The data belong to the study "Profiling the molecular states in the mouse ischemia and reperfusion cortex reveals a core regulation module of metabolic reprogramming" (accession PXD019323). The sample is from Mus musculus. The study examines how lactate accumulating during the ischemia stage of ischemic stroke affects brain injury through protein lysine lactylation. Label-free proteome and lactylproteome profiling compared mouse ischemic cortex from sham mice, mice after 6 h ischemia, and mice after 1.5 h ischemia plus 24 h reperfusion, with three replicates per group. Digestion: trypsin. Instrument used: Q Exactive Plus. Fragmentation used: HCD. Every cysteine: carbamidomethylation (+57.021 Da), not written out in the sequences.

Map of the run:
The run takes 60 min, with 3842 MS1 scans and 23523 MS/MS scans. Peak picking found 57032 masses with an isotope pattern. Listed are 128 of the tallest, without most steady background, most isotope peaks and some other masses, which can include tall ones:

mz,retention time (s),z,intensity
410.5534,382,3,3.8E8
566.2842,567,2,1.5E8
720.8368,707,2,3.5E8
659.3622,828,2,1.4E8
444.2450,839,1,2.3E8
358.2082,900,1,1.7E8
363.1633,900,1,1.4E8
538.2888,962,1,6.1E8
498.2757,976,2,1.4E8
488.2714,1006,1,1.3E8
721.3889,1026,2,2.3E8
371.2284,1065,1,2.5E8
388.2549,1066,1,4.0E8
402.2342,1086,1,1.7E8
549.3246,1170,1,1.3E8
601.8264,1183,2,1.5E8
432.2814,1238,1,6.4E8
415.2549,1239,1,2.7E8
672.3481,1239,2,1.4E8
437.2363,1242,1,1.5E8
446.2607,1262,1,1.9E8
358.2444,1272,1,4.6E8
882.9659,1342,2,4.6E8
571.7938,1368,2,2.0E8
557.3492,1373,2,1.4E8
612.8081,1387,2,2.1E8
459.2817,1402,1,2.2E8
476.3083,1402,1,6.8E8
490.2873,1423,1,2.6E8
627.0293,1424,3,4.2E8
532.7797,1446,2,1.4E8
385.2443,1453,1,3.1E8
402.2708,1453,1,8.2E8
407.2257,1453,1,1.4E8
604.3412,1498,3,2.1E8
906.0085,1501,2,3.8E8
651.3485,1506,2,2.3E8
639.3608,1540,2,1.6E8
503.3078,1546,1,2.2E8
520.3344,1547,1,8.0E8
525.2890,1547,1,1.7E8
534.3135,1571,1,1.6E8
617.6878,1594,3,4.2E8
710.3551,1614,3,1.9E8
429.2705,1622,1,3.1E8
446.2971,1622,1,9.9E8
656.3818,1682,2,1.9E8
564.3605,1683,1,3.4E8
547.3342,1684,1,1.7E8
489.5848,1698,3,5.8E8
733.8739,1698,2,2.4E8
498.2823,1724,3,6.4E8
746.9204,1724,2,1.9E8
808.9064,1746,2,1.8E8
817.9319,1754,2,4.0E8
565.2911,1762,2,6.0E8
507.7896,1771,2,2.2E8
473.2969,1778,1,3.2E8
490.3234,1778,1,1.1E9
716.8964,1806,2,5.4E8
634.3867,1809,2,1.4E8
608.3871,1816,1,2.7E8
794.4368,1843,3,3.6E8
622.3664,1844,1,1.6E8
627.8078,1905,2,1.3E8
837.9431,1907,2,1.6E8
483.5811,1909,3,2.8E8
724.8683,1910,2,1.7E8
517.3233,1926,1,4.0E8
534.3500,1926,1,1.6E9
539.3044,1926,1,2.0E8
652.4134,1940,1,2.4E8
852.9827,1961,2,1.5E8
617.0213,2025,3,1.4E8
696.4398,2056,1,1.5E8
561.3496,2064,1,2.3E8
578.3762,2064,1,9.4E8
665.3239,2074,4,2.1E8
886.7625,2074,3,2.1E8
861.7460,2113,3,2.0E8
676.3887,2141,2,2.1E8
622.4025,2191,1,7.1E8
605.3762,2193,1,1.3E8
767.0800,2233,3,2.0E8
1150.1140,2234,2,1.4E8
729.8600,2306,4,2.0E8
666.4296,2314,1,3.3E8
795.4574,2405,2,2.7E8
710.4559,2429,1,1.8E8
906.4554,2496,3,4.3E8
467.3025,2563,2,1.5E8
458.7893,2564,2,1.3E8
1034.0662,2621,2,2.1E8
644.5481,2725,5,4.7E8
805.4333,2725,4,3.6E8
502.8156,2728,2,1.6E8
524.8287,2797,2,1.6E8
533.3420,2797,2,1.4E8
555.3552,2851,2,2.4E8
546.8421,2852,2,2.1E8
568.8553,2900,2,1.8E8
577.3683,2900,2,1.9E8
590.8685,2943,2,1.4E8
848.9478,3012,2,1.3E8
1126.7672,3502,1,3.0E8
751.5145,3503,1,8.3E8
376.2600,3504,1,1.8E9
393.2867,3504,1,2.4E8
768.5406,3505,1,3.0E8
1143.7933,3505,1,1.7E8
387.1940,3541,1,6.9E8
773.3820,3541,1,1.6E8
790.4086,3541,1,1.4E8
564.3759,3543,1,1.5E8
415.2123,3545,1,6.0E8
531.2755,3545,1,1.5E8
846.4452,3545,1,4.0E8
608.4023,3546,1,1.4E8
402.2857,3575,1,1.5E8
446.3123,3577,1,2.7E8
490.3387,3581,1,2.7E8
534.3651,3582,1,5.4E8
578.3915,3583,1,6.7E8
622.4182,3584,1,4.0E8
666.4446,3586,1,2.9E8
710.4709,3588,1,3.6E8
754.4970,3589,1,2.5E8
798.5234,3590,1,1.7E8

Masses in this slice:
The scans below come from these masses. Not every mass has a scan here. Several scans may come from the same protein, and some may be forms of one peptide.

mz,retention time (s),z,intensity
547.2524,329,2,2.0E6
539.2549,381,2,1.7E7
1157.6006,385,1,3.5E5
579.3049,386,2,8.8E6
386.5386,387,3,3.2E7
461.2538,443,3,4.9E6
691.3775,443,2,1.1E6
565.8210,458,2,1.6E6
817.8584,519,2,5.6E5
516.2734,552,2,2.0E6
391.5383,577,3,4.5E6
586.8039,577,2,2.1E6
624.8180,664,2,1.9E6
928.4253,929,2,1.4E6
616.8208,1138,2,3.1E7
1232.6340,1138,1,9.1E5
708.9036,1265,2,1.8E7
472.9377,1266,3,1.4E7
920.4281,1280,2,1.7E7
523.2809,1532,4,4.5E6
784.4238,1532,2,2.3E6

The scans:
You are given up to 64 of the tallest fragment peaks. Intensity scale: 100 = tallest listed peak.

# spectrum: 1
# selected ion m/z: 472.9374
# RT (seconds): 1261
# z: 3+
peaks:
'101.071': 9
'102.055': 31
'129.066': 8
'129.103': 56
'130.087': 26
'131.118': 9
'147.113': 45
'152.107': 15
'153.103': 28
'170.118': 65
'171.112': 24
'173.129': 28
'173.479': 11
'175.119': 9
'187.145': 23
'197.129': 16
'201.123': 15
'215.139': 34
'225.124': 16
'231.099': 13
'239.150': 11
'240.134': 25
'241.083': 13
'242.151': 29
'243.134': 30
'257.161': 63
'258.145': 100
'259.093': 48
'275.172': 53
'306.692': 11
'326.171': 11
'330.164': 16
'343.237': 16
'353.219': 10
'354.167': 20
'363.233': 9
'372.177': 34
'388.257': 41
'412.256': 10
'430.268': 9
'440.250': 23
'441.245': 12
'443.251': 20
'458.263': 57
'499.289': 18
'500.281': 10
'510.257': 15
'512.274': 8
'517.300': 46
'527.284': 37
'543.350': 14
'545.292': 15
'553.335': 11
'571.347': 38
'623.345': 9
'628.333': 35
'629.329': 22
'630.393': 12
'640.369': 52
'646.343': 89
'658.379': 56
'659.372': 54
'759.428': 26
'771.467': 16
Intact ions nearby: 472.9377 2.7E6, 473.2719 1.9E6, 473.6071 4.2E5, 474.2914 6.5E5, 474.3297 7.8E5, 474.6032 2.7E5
Best hit: K(+86.04)KDLSLEEIQK (confidence 75%); KK(+86.04)DLSLEEIQK (confidence 15%)
Interpreted peaks, taking the likeliest candidate: 147.113 -> y1, 275.172 -> y2, 388.257 -> y3, 517.300 -> y4, 646.343 -> y5, 759.428 -> y6, 343.237 -> b2, 458.263 -> b3, 571.347 -> b4, 658.379 -> b5, 771.467 -> b6, 129.103 -> y1-H2O, 130.087 -> y1-NH3, 257.161 -> y2-H2O, 258.145 -> y2-NH3, 499.289 -> y4-H2O, 628.333 -> y5-H2O, 440.250 -> b3-H2O, 553.335 -> b4-H2O, 640.369 -> b5-H2O, 187.145 -> a1, 430.268 -> a3, 543.350 -> a4, 173.129 -> int LS-CO, 201.123 -> int LS, 215.139 -> int LE-CO, 225.124 -> int LE-H2O, 231.099 -> int EE-CO, 241.083 -> int EE-H2O, 242.151 -> int IQ, 243.134 -> int LE, 259.093 -> int EE, 354.167 -> int LEE-H2O, 372.177 -> int LEE, 443.251 -> int LSLE, 101.071 -> Q immonium, 102.055 -> E immonium

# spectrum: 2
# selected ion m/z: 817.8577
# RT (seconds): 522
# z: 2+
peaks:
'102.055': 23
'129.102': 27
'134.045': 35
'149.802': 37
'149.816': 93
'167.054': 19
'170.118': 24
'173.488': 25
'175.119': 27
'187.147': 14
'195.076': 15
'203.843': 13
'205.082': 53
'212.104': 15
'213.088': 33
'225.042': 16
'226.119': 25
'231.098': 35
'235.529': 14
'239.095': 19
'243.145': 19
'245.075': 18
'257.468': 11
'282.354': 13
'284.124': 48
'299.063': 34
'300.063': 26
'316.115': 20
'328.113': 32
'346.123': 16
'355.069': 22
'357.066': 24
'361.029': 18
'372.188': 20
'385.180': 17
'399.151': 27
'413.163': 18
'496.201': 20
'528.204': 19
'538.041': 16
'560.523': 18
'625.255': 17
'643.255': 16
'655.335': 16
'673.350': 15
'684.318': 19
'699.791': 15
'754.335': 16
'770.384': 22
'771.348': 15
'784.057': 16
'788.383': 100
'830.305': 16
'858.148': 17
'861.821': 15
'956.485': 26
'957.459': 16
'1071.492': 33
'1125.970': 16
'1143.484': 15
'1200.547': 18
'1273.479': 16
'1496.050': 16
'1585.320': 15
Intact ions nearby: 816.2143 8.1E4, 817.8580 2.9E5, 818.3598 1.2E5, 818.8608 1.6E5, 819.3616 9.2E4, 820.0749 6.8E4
Best hit: NKESK(+86.04)DPADETEAD (confidence 90%)
Interpreted peaks: 134.045 -> y1, 205.082 -> y2, 243.145 -> b2, 372.188 -> b3, 673.350 -> b5, 788.383 -> b6, 1071.492 -> b9, 1200.547 -> b10, 316.115 -> y3-H2O, 226.119 -> b2-NH3, 655.335 -> b5-H2O, 771.348 -> b6-NH3, 284.124 -> int DPA, 328.113 -> int DET-H2O, 346.123 -> int DET, 399.151 -> int DPAD, 643.255 -> int PADETE, 102.055 -> E immonium

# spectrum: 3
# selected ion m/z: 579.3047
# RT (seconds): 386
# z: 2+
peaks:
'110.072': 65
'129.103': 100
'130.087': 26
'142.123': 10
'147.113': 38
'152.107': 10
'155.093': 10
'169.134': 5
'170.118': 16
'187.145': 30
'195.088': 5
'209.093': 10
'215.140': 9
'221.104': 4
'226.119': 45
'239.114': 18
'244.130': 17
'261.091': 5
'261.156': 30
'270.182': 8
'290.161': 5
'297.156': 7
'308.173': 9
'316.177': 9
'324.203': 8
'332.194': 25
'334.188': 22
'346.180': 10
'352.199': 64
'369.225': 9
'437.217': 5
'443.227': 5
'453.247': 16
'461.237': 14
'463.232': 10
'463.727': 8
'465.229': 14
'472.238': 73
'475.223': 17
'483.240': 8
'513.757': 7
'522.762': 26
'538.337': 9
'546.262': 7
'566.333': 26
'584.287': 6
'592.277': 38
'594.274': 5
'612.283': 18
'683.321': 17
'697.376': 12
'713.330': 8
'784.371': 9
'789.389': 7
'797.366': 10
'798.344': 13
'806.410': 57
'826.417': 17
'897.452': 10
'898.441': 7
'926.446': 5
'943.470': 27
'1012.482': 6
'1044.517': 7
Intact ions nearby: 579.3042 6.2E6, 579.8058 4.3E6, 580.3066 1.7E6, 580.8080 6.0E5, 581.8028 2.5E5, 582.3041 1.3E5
Best hit: LTHK(+86.04)MEANK (confidence 90%)
Interpreted peaks: 147.113 -> y1, 261.156 -> y2, 332.194 -> y3, 461.237 -> y4, 592.277 -> y5, 806.410 -> y6, 943.470 -> y7, 472.238 -> y7^2, 1044.517 -> y8, 522.762 -> y8^2, 215.140 -> b2, 352.199 -> b3, 566.333 -> b4, 697.376 -> b5, 826.417 -> b6, 897.452 -> b7, 129.103 -> y1-H2O, 130.087 -> y1-NH3, 244.130 -> y2-NH3, 443.227 -> y4-H2O, 789.389 -> y6-NH3, 926.446 -> y7-NH3, 463.232 -> y7-H2O^2, 463.727 -> y7-NH3^2, 513.757 -> y8-H2O^2, 334.188 -> b3-H2O, 187.145 -> a2, 324.203 -> a3, 538.337 -> a4, 221.104 -> int TH-H2O, 239.114 -> int TH, 261.091 -> int ME, 346.180 -> int K(+86.04)M, 453.247 -> int THK(+86.04), 475.223 -> int K(+86.04)ME, 483.240 -> int HK(+86.04)M, 546.262 -> int K(+86.04)MEA, 584.287 -> int THK(+86.04)M, 612.283 -> int HK(+86.04)ME, 110.072 -> H immonium

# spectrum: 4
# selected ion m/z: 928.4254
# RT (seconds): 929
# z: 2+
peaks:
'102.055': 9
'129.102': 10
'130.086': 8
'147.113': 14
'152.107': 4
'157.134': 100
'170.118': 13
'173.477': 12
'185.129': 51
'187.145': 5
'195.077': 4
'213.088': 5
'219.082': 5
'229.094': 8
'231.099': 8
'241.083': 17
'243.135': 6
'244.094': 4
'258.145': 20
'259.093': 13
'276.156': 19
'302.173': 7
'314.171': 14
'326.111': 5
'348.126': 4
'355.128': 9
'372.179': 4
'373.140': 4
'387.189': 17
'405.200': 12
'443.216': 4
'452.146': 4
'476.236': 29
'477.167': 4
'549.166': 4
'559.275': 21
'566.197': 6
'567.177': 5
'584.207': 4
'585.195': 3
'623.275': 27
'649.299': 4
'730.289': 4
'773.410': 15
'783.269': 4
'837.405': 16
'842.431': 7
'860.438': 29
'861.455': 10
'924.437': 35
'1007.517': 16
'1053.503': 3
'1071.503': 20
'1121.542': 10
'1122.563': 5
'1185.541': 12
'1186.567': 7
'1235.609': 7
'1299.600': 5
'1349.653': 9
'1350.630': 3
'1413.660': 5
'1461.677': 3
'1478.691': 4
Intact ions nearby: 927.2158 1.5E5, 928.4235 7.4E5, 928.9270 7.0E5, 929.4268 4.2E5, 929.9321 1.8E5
Best hit: AIEENNNFSK(+86.04)M(+15.99)AEEK (confidence 75%); ALEENNNFSK(+86.04)M(+15.99)AEEK (confidence 15%)
Interpreted peaks, taking the likeliest candidate: 147.113 -> y1, 276.156 -> y2, 405.200 -> y3, 476.236 -> y4, 623.275 -> y5, 837.405 -> y6, 924.437 -> y7, 1071.503 -> y8, 1185.541 -> y9, 1299.600 -> y10, 185.129 -> b2, 314.171 -> b3, 443.216 -> b4, 129.102 -> y1-H2O, 130.086 -> y1-NH3, 258.145 -> y2-H2O, 387.189 -> y3-H2O, 559.275 -> y5-CH4SO, 773.410 -> y6-CH4SO, 860.438 -> y7-CH4SO, 1053.503 -> y8-H2O, 157.134 -> a2, 219.082 -> int M(+15.99)A, 229.094 -> int NN, 231.099 -> int EE-CO, 241.083 -> int EE-H2O, 243.135 -> int IE, 244.094 -> int EN, 259.093 -> int EE, 302.173 -> int SK(+86.04), 348.126 -> int M(+15.99)AE, 372.179 -> int IEE, 477.167 -> int M(+15.99)AEE, 102.055 -> E immonium

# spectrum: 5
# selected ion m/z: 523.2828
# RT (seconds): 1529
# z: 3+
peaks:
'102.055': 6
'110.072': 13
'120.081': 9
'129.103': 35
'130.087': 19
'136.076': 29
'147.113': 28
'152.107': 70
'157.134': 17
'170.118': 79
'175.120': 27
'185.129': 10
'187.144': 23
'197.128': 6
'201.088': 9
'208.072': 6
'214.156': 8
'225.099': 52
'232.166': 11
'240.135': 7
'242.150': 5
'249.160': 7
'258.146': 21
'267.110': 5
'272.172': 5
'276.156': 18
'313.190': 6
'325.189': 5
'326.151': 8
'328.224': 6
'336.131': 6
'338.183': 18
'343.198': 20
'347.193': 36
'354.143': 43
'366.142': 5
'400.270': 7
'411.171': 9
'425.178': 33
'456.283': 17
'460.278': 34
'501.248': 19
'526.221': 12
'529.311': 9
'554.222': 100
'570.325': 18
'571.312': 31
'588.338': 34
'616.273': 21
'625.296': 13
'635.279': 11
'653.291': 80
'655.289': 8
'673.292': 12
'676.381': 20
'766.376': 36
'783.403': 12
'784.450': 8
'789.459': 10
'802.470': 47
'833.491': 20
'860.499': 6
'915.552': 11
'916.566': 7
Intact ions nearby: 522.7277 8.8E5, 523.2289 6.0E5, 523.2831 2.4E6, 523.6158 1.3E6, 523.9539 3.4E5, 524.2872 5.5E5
Best hit: SHEAEVLK(+86.04)QLAEK (confidence 90%)
Interpreted peaks: 147.113 -> y1, 276.156 -> y2, 347.193 -> y3, 460.278 -> y4, 588.338 -> y5, 802.470 -> y6, 915.552 -> y7, 225.099 -> b2, 354.143 -> b3, 425.178 -> b4, 554.222 -> b5, 653.291 -> b6, 766.376 -> b7, 129.103 -> y1-H2O, 130.087 -> y1-NH3, 258.146 -> y2-H2O, 570.325 -> y5-H2O, 571.312 -> y5-NH3, 336.131 -> b3-H2O, 635.279 -> b6-H2O, 625.296 -> a6, 157.134 -> int LA-CO, 185.129 -> int LA, 201.088 -> int EA, 214.156 -> int QL-CO, 242.150 -> int QL, 267.110 -> int HE, 313.190 -> int QLA, 328.224 -> int LK(+86.04), 343.198 -> int K(+86.04)Q, 456.283 -> int LK(+86.04)Q, 102.055 -> E immonium, 110.072 -> H immonium

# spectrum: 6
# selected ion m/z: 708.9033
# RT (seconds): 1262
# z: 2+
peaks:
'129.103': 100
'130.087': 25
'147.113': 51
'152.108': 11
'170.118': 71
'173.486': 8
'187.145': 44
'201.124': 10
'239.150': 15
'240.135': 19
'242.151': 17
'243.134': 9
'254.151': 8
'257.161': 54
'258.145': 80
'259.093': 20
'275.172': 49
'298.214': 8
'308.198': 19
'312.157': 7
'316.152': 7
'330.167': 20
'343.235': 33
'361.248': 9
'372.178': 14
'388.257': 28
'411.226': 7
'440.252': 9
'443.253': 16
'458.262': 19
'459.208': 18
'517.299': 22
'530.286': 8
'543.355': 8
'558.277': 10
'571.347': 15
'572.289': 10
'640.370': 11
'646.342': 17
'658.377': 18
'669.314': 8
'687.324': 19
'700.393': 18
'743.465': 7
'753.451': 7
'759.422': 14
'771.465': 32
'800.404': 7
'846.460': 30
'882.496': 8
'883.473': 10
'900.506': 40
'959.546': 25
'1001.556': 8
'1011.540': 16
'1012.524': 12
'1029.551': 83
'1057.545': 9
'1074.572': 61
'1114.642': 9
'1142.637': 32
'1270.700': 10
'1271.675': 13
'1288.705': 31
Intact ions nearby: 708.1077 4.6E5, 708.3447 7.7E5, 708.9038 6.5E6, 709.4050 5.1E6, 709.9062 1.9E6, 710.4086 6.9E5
Best hit: KK(+86.04)DLSLEEIQK (confidence 90%)
Interpreted peaks: 147.113 -> y1, 275.172 -> y2, 388.257 -> y3, 517.299 -> y4, 646.342 -> y5, 759.422 -> y6, 846.460 -> y7, 959.546 -> y8, 1074.572 -> y9, 1288.705 -> y10, 343.235 -> b2, 458.262 -> b3, 571.347 -> b4, 658.377 -> b5, 771.465 -> b6, 900.506 -> b7, 1029.551 -> b8, 1142.637 -> b9, 1270.700 -> b10, 129.103 -> y1-H2O, 130.087 -> y1-NH3, 257.161 -> y2-H2O, 258.145 -> y2-NH3, 1057.545 -> y9-NH3, 1271.675 -> y10-NH3, 440.252 -> b3-H2O, 640.370 -> b5-H2O, 753.451 -> b6-H2O, 882.496 -> b7-H2O, 883.473 -> b7-NH3, 1011.540 -> b8-H2O, 1012.524 -> b8-NH3, 543.355 -> a4, 743.465 -> a6, 1001.556 -> a8, 1114.642 -> a9, 700.393 -> p-NH3^2, 201.124 -> int LS, 242.151 -> int IQ, 243.134 -> int LE, 259.093 -> int EE, 316.152 -> int DLS, 330.167 -> int K(+86.04)D, 372.178 -> int LEE, 443.253 -> int K(+86.04)DL, 459.208 -> int SLEE, 530.286 -> int K(+86.04)DLS

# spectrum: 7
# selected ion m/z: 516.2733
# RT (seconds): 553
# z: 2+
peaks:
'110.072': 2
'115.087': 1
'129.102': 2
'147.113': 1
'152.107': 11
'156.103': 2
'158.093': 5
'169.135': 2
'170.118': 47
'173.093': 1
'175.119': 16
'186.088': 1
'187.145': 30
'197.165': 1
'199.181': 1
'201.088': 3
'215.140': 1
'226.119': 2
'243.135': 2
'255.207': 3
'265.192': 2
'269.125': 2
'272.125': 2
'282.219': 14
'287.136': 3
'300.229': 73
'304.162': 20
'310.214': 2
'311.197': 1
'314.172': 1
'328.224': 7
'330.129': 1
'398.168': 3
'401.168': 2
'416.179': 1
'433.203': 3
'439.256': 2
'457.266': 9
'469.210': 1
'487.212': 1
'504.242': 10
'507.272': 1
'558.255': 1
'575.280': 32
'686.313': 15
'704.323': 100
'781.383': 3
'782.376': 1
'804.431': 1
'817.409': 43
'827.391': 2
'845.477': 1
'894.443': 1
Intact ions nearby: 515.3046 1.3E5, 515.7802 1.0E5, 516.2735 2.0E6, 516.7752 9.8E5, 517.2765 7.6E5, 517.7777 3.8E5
Best hit: K(+86.04)LEAAEER (confidence 90%)
Interpreted peaks: 175.119 -> y1, 304.162 -> y2, 433.203 -> y3, 504.242 -> y4, 575.280 -> y5, 704.323 -> y6, 817.409 -> y7, 328.224 -> b2, 457.266 -> b3, 158.093 -> y1-NH3, 287.136 -> y2-NH3, 416.179 -> y3-NH3, 487.212 -> y4-NH3, 558.255 -> y5-NH3, 686.313 -> y6-H2O, 310.214 -> b2-H2O, 311.197 -> b2-NH3, 439.256 -> b3-H2O, 187.145 -> a1, 300.229 -> a2, 507.272 -> p-H2O^2, 173.093 -> int EA-CO, 201.088 -> int EA, 215.140 -> int LE-CO, 243.135 -> int LE, 272.125 -> int EAA, 314.172 -> int LEA, 330.129 -> int AEE, 401.168 -> int EAAE

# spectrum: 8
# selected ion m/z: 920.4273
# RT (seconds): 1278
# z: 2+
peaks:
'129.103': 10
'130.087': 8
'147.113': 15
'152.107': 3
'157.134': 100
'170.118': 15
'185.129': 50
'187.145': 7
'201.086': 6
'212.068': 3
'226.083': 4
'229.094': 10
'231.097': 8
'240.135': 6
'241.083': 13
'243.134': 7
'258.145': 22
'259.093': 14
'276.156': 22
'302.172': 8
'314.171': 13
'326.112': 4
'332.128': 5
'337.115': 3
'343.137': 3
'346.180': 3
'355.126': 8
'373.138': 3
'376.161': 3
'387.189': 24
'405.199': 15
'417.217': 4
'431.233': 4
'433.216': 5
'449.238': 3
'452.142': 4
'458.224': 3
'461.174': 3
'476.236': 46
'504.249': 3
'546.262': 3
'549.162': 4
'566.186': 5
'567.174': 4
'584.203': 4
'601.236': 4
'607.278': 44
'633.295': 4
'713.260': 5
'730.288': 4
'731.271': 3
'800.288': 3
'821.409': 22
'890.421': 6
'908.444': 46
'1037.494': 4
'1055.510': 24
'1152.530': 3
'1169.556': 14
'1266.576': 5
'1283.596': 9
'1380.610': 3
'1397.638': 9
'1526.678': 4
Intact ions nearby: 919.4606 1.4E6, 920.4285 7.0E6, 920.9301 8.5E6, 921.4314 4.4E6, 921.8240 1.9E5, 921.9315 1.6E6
Best hit: AIEENNNFSK(+86.04)MAEEK (confidence 75%); ALEENNNFSK(+86.04)MAEEK (confidence 15%)
Interpreted peaks, taking the likeliest candidate: 147.113 -> y1, 276.156 -> y2, 405.199 -> y3, 476.236 -> y4, 607.278 -> y5, 821.409 -> y6, 908.444 -> y7, 1055.510 -> y8, 1169.556 -> y9, 1283.596 -> y10, 1397.638 -> y11, 1526.678 -> y12, 185.129 -> b2, 314.171 -> b3, 129.103 -> y1-H2O, 130.087 -> y1-NH3, 258.145 -> y2-H2O, 387.189 -> y3-H2O, 458.224 -> y4-H2O, 1037.494 -> y8-H2O, 1152.530 -> y9-NH3, 1266.576 -> y10-NH3, 633.295 -> y10-H2O^2, 1380.610 -> y11-NH3, 157.134 -> a2, 201.086 -> int AE, 229.094 -> int NN, 231.097 -> int EE-CO, 241.083 -> int EE-H2O, 243.134 -> int IE, 259.093 -> int EE, 302.172 -> int SK(+86.04), 332.128 -> int MAE, 343.137 -> int NNN, 346.180 -> int K(+86.04)M, 355.126 -> int EEN-H2O, 373.138 -> int EEN, 376.161 -> int NNF, 417.217 -> int K(+86.04)MA, 431.233 -> int FSK(+86.04)-H2O, 449.238 -> int FSK(+86.04), 461.174 -> int MAEE, 504.249 -> int SK(+86.04)MA, 546.262 -> int K(+86.04)MAE

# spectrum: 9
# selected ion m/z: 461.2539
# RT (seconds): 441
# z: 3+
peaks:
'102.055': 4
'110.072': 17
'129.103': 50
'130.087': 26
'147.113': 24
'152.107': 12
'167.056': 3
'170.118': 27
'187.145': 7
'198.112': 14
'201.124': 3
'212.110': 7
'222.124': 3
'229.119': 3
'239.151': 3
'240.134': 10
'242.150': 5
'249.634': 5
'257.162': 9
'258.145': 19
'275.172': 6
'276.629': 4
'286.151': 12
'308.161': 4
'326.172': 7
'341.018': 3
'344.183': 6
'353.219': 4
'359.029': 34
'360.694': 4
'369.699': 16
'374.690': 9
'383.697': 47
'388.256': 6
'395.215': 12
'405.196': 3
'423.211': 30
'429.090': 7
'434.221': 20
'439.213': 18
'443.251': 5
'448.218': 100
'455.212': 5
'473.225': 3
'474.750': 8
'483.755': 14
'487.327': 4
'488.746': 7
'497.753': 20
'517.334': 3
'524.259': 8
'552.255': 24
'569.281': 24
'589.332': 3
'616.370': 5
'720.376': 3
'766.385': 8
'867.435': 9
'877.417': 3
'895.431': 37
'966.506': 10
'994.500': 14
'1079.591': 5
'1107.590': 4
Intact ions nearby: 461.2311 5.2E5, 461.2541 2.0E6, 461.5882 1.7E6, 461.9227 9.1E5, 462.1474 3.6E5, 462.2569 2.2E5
Best hit: REHEK(+86.04)EVLQK (confidence 90%)
Interpreted peaks: 147.113 -> y1, 275.172 -> y2, 388.256 -> y3, 487.327 -> y4, 616.370 -> y5, 286.151 -> b2, 423.211 -> b3, 212.110 -> b3^2, 552.255 -> b4, 276.629 -> b4^2, 766.385 -> b5, 383.697 -> b5^2, 895.431 -> b6, 448.218 -> b6^2, 994.500 -> b7, 497.753 -> b7^2, 1107.590 -> b8, 129.103 -> y1-H2O, 130.087 -> y1-NH3, 257.162 -> y2-H2O, 258.145 -> y2-NH3, 405.196 -> b3-H2O, 374.690 -> b5-H2O^2, 877.417 -> b6-H2O, 439.213 -> b6-H2O^2, 488.746 -> b7-H2O^2, 395.215 -> a3, 524.259 -> a4, 867.435 -> a6, 966.506 -> a7, 1079.591 -> a8, 201.124 -> int EV-CO, 229.119 -> int EV, 242.150 -> int LQ, 326.172 -> int EK(+86.04)-H2O, 344.183 -> int EK(+86.04), 443.251 -> int K(+86.04)EV, 455.212 -> int EK(+86.04)E-H2O, 473.225 -> int EK(+86.04)E, 102.055 -> E immonium, 110.072 -> H immonium

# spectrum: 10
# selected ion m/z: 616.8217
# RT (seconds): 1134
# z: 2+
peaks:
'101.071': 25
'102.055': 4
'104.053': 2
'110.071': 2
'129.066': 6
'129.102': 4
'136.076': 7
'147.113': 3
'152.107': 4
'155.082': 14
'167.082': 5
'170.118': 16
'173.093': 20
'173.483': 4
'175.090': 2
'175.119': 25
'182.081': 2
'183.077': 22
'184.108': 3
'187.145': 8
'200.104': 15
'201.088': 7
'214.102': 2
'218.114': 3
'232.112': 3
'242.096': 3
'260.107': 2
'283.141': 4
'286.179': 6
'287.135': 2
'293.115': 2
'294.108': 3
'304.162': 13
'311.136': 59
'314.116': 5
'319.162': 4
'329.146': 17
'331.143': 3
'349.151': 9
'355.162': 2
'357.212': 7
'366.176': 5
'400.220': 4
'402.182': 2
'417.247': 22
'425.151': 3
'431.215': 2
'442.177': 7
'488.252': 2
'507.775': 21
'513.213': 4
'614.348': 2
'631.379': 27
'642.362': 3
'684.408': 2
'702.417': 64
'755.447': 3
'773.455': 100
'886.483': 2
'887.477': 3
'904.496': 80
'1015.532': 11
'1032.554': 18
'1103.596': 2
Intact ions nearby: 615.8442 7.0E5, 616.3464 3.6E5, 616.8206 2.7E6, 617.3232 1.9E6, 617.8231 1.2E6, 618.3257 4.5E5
Best hit: EAQMAAK(+86.04)LER (confidence 90%)
Interpreted peaks: 175.119 -> y1, 304.162 -> y2, 417.247 -> y3, 631.379 -> y4, 702.417 -> y5, 773.455 -> y6, 904.496 -> y7, 1032.554 -> y8, 1103.596 -> y9, 201.088 -> b2, 329.146 -> b3, 287.135 -> y2-NH3, 400.220 -> y3-NH3, 614.348 -> y4-NH3, 684.408 -> y5-H2O, 755.447 -> y6-H2O, 886.483 -> y7-H2O, 887.477 -> y7-NH3, 1015.532 -> y8-NH3, 507.775 -> y8-H2O^2, 183.077 -> b2-H2O, 311.136 -> b3-H2O, 442.177 -> b4-H2O, 513.213 -> b5-H2O, 102.055 -> a1, 173.093 -> a2, 200.104 -> int AQ, 232.112 -> int QM-CO, 260.107 -> int QM, 286.179 -> int AK(+86.04), 331.143 -> int AQM, 357.212 -> int AAK(+86.04), 402.182 -> int AQMA, 488.252 -> int MAAK(+86.04), 101.071 -> Q immonium, 104.053 -> M immonium

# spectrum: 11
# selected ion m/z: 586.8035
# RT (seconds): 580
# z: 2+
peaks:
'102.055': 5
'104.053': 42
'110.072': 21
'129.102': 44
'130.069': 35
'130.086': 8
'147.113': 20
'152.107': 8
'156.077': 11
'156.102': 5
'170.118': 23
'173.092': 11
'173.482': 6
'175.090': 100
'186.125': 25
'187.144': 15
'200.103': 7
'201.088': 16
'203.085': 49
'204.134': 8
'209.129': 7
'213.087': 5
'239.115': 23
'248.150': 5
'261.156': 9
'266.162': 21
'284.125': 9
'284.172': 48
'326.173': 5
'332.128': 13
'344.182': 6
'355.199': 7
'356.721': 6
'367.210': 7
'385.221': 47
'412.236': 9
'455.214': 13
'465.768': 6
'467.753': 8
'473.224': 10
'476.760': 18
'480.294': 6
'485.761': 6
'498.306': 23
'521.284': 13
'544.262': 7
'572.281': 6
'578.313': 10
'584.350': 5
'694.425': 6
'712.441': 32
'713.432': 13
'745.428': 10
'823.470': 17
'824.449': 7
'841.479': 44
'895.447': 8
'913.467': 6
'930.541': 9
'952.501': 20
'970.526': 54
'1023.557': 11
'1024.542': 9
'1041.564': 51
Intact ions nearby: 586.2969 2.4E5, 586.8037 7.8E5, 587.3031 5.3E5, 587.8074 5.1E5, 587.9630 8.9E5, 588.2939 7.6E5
Best hit: MAEEK(+86.04)LTHK (confidence 90%)
Interpreted peaks: 147.113 -> y1, 284.172 -> y2, 385.221 -> y3, 498.306 -> y4, 712.441 -> y5, 356.721 -> y5^2, 841.479 -> y6, 970.526 -> y7, 485.761 -> y7^2, 1041.564 -> y8, 521.284 -> y8^2, 203.085 -> b2, 332.128 -> b3, 129.102 -> y1-H2O, 130.086 -> y1-NH3, 266.162 -> y2-H2O, 367.210 -> y3-H2O, 480.294 -> y4-H2O, 694.425 -> y5-H2O, 823.470 -> y6-H2O, 824.449 -> y6-NH3, 412.236 -> y6-H2O^2, 476.760 -> y7-H2O^2, 1023.557 -> y8-H2O, 1024.542 -> y8-NH3, 175.090 -> a2, 173.092 -> int AE-CO, 201.088 -> int AE, 239.115 -> int TH, 326.173 -> int EK(+86.04)-H2O, 344.182 -> int EK(+86.04), 455.214 -> int EEK(+86.04)-H2O, 473.224 -> int EEK(+86.04), 544.262 -> int AEEK(+86.04), 102.055 -> E immonium, 104.053 -> M immonium, 110.072 -> H immonium

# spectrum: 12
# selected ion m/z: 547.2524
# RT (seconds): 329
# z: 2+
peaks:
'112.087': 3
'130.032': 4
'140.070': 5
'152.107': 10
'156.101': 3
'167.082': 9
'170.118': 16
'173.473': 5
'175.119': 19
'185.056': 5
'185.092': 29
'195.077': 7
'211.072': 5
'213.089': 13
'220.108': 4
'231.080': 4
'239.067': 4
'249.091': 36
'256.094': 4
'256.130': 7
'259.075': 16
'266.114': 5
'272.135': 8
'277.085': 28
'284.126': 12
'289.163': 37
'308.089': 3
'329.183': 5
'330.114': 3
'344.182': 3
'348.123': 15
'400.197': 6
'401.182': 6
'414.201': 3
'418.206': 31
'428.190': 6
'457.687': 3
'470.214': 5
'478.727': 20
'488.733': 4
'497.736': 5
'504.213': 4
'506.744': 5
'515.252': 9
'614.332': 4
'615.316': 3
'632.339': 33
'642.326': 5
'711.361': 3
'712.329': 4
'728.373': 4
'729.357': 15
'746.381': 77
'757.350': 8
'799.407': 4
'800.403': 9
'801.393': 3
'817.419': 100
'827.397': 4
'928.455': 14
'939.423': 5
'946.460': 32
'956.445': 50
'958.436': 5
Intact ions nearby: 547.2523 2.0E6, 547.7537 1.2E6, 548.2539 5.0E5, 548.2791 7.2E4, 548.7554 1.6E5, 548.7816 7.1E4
Best hit: M(+15.99)EANK(+86.04)ENR (confidence 90%)
Interpreted peaks: 175.119 -> y1, 289.163 -> y2, 418.206 -> y3, 632.339 -> y4, 746.381 -> y5, 817.419 -> y6, 946.460 -> y7, 277.085 -> b2, 348.123 -> b3, 272.135 -> y2-NH3, 400.197 -> y3-H2O, 401.182 -> y3-NH3, 614.332 -> y4-H2O, 615.316 -> y4-NH3, 728.373 -> y5-H2O, 729.357 -> y5-NH3, 799.407 -> y6-H2O, 928.455 -> y7-H2O, 213.089 -> b2-CH4SO, 259.075 -> b2-H2O, 284.126 -> b3-CH4SO, 330.114 -> b3-H2O, 249.091 -> a2, 515.252 -> p-CH4SO^2, 329.183 -> int NK(+86.04), 344.182 -> int K(+86.04)E, 112.087 -> R-NH3 immonium

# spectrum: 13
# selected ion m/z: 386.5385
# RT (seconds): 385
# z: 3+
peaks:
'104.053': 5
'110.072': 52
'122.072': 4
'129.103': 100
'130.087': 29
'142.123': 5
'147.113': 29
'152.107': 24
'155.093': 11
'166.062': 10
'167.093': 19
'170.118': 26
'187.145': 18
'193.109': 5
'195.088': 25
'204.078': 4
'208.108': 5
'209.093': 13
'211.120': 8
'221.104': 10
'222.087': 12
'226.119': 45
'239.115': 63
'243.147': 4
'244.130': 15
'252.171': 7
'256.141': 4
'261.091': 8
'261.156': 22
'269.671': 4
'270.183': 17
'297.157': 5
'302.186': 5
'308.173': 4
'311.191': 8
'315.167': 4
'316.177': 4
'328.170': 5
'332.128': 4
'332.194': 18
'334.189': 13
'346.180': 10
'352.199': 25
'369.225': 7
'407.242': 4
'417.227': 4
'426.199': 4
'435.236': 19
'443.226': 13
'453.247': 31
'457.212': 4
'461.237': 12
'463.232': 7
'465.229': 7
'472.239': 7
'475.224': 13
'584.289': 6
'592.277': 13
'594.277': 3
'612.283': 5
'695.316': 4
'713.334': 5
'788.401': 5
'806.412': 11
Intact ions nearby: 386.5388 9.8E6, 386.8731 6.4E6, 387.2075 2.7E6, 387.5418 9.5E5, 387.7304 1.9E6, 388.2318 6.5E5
The same neutral mass as scan 3, at another charge and at about the same time. Recurring here: that scan's b3, y1, y2, y3, y4, y5, y6 and y7^2.
Best hit: LTHK(+86.04)MEANK (confidence 90%)
Interpreted peaks: 147.113 -> y1, 261.156 -> y2, 332.194 -> y3, 461.237 -> y4, 592.277 -> y5, 806.412 -> y6, 472.239 -> y7^2, 352.199 -> b3, 129.103 -> y1-H2O, 130.087 -> y1-NH3, 243.147 -> y2-H2O, 244.130 -> y2-NH3, 315.167 -> y3-NH3, 443.226 -> y4-H2O, 788.401 -> y6-H2O, 463.232 -> y7-H2O^2, 334.189 -> b3-H2O, 187.145 -> a2, 332.128 -> int MEA, 435.236 -> int THK(+86.04)-H2O, 453.247 -> int THK(+86.04), 457.212 -> int K(+86.04)ME-H2O, 475.224 -> int K(+86.04)ME, 584.289 -> int THK(+86.04)M, 612.283 -> int HK(+86.04)ME, 104.053 -> M immonium, 110.072 -> H immonium

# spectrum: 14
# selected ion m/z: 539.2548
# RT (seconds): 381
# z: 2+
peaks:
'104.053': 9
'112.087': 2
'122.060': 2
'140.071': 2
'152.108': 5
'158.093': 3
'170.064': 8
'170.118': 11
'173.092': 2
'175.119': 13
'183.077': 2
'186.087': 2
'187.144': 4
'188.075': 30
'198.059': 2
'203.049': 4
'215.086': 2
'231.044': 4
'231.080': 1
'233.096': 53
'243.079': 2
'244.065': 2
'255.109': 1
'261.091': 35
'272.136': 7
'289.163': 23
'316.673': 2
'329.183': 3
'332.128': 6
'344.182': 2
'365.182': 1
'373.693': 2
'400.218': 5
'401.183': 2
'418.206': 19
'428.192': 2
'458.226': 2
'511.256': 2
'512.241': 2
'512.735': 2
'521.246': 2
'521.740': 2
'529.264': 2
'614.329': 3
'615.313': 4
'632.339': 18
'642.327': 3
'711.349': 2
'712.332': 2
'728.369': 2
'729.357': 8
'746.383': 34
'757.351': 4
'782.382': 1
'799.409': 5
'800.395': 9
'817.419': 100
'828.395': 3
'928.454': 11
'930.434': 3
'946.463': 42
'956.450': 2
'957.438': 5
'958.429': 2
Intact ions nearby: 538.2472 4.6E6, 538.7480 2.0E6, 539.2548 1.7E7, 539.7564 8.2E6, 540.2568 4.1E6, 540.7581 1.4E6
Against scan 12, this peptide measures about 16.00 Da lighter. Shared peaks include scan 12's y1, y2, y3, y4, y5, y6 and y7. Moved by the same mass: that scan's b2 to 261.091, b3 to 332.128.
Best hit: MEANK(+86.04)ENR (confidence 90%)
Interpreted peaks: 175.119 -> y1, 289.163 -> y2, 418.206 -> y3, 632.339 -> y4, 316.673 -> y4^2, 746.383 -> y5, 373.693 -> y5^2, 817.419 -> y6, 946.463 -> y7, 261.091 -> b2, 332.128 -> b3, 158.093 -> y1-NH3, 272.136 -> y2-NH3, 401.183 -> y3-NH3, 614.329 -> y4-H2O, 615.313 -> y4-NH3, 728.369 -> y5-H2O, 729.357 -> y5-NH3, 365.182 -> y5-NH3^2, 799.409 -> y6-H2O, 800.395 -> y6-NH3, 928.454 -> y7-H2O, 243.079 -> b2-H2O, 233.096 -> a2, 186.087 -> int AN, 329.183 -> int NK(+86.04), 344.182 -> int K(+86.04)E, 400.218 -> int ANK(+86.04), 458.226 -> int NK(+86.04)E, 529.264 -> int EANK(+86.04), 104.053 -> M immonium, 112.087 -> R-NH3 immonium

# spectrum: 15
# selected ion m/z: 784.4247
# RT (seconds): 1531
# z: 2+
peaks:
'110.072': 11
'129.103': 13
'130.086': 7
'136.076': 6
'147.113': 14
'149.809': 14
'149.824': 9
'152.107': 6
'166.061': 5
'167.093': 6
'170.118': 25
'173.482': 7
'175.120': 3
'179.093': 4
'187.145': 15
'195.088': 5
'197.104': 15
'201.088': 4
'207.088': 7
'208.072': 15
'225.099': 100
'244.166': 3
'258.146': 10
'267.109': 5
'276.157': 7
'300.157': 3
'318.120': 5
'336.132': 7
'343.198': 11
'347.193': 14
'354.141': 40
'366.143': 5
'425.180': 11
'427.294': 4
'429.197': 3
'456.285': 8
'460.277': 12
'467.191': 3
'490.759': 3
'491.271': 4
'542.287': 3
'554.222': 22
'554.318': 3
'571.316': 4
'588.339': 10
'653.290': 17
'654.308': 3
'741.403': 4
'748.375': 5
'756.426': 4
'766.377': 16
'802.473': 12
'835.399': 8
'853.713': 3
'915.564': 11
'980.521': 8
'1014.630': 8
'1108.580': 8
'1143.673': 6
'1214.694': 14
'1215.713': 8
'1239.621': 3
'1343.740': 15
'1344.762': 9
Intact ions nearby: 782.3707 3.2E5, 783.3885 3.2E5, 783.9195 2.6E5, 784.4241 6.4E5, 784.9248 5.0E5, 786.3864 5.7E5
The same neutral mass as scan 5, in a different charge state and at about the same time. Shared peaks include that scan's b7, y1, y2, y3, y4, y5, y6 and y7.
Best hit: SHEAEVLK(+86.04)QLAEK (confidence 90%)
Interpreted peaks: 147.113 -> y1, 276.157 -> y2, 347.193 -> y3, 460.277 -> y4, 588.339 -> y5, 802.473 -> y6, 915.564 -> y7, 1014.630 -> y8, 1143.673 -> y9, 1214.694 -> y10, 1343.740 -> y11, 225.099 -> b2, 354.141 -> b3, 425.180 -> b4, 554.222 -> b5, 653.290 -> b6, 766.377 -> b7, 980.521 -> b8, 490.759 -> b8^2, 1108.580 -> b9, 129.103 -> y1-H2O, 130.086 -> y1-NH3, 258.146 -> y2-H2O, 571.316 -> y5-NH3, 207.088 -> b2-H2O, 336.132 -> b3-H2O, 748.375 -> b7-H2O, 197.104 -> a2, 201.088 -> int EA, 267.109 -> int HE, 300.157 -> int AEV, 343.198 -> int K(+86.04)Q, 427.294 -> int VLK(+86.04), 429.197 -> int EAEV, 456.285 -> int LK(+86.04)Q, 467.191 -> int HEAE, 110.072 -> H immonium

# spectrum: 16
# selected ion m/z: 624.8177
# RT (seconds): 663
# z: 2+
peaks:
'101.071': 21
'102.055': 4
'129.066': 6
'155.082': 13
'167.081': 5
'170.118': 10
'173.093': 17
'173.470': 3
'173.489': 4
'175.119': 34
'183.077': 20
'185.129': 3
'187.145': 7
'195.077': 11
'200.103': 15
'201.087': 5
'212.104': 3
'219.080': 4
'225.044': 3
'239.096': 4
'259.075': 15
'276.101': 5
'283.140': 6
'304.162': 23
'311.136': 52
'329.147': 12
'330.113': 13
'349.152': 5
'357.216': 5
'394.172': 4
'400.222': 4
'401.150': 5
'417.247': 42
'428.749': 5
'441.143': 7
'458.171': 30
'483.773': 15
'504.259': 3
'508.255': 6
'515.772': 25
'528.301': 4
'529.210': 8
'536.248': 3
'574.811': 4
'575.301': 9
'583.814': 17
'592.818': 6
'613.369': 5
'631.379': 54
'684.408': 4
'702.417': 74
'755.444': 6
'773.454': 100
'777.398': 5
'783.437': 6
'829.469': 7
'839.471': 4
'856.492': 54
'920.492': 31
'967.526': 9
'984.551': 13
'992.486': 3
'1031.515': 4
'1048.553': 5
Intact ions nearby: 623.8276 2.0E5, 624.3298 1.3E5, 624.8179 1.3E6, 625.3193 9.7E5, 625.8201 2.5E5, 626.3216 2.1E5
Compared with scan 10, this peptide measures about 15.99 Da heavier. Shared peaks include scan 10's b2, b3, y1, y2, y3, y4, y5 and y6. Shifted by that mass: that scan's y7 to 920.492, y8 to 1048.553.
Best hit: EAQM(+15.99)AAK(+86.04)LER (confidence 90%)
Interpreted peaks: 175.119 -> y1, 304.162 -> y2, 417.247 -> y3, 631.379 -> y4, 702.417 -> y5, 773.454 -> y6, 920.492 -> y7, 1048.553 -> y8, 201.087 -> b2, 329.147 -> b3, 400.222 -> y3-NH3, 613.369 -> y4-H2O, 684.408 -> y5-H2O, 755.444 -> y6-H2O, 856.492 -> y7-CH4SO, 984.551 -> y8-CH4SO, 1031.515 -> y8-NH3, 515.772 -> y8-H2O^2, 183.077 -> b2-H2O, 311.136 -> b3-H2O, 458.171 -> b4-H2O, 529.210 -> b5-H2O, 102.055 -> a1, 173.093 -> a2, 592.818 -> p-CH4SO^2, 200.103 -> int AQ, 219.080 -> int M(+15.99)A, 276.101 -> int QM(+15.99), 357.216 -> int AAK(+86.04), 528.301 -> int AK(+86.04)LE, 101.071 -> Q immonium

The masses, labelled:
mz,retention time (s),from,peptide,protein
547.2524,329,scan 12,M(+15.99)EANK(+86.04)ENR,Stmn1
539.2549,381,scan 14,MEANK(+86.04)ENR,Stmn1
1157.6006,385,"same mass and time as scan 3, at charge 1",LTHK(+86.04)MEANK,Stmn1
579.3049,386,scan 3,LTHK(+86.04)MEANK,Stmn1
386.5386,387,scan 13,LTHK(+86.04)MEANK,Stmn1
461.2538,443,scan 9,REHEK(+86.04)EVLQK,Stmn1
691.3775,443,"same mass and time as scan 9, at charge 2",REHEK(+86.04)EVLQK,Stmn1
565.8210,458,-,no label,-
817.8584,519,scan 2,NKESK(+86.04)DPADETEAD,Stmn1
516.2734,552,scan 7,K(+86.04)LEAAEER,Stmn1 (or a close relative)
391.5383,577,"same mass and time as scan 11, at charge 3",MAEEK(+86.04)LTHK,Stmn1
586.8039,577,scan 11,MAEEK(+86.04)LTHK,Stmn1
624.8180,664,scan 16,EAQM(+15.99)AAK(+86.04)LER,Stmn1
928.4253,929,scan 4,AIEENNNFSK(+86.04)M(+15.99)AEEK (I or L uncertain),Stmn1 (or a close relative)
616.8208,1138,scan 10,EAQMAAK(+86.04)LER,Stmn1
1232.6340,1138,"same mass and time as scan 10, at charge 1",EAQMAAK(+86.04)LER,Stmn1
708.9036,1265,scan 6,KK(+86.04)DLSLEEIQK,Stmn1 (or a close relative)
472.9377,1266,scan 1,K(+86.04)KDLSLEEIQK (site uncertain),Stmn1 (or a close relative)
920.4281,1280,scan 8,AIEENNNFSK(+86.04)MAEEK (I or L uncertain),Stmn1 (or a close relative)
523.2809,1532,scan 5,SHEAEVLK(+86.04)QLAEK,Stmn1
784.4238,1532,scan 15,SHEAEVLK(+86.04)QLAEK,Stmn1

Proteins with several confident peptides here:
- Scans 1, 2, 3, 4, 5, 6, 7, 8, 9, 10, 11, 12, 13, 14, 15 and 16: 10 peptides of Stathmin (Stmn1, P54227). These scans cover residues 42-60, 63-122 and 136-149 of its 149 residues. 3 of the peptides could also come from a close relative.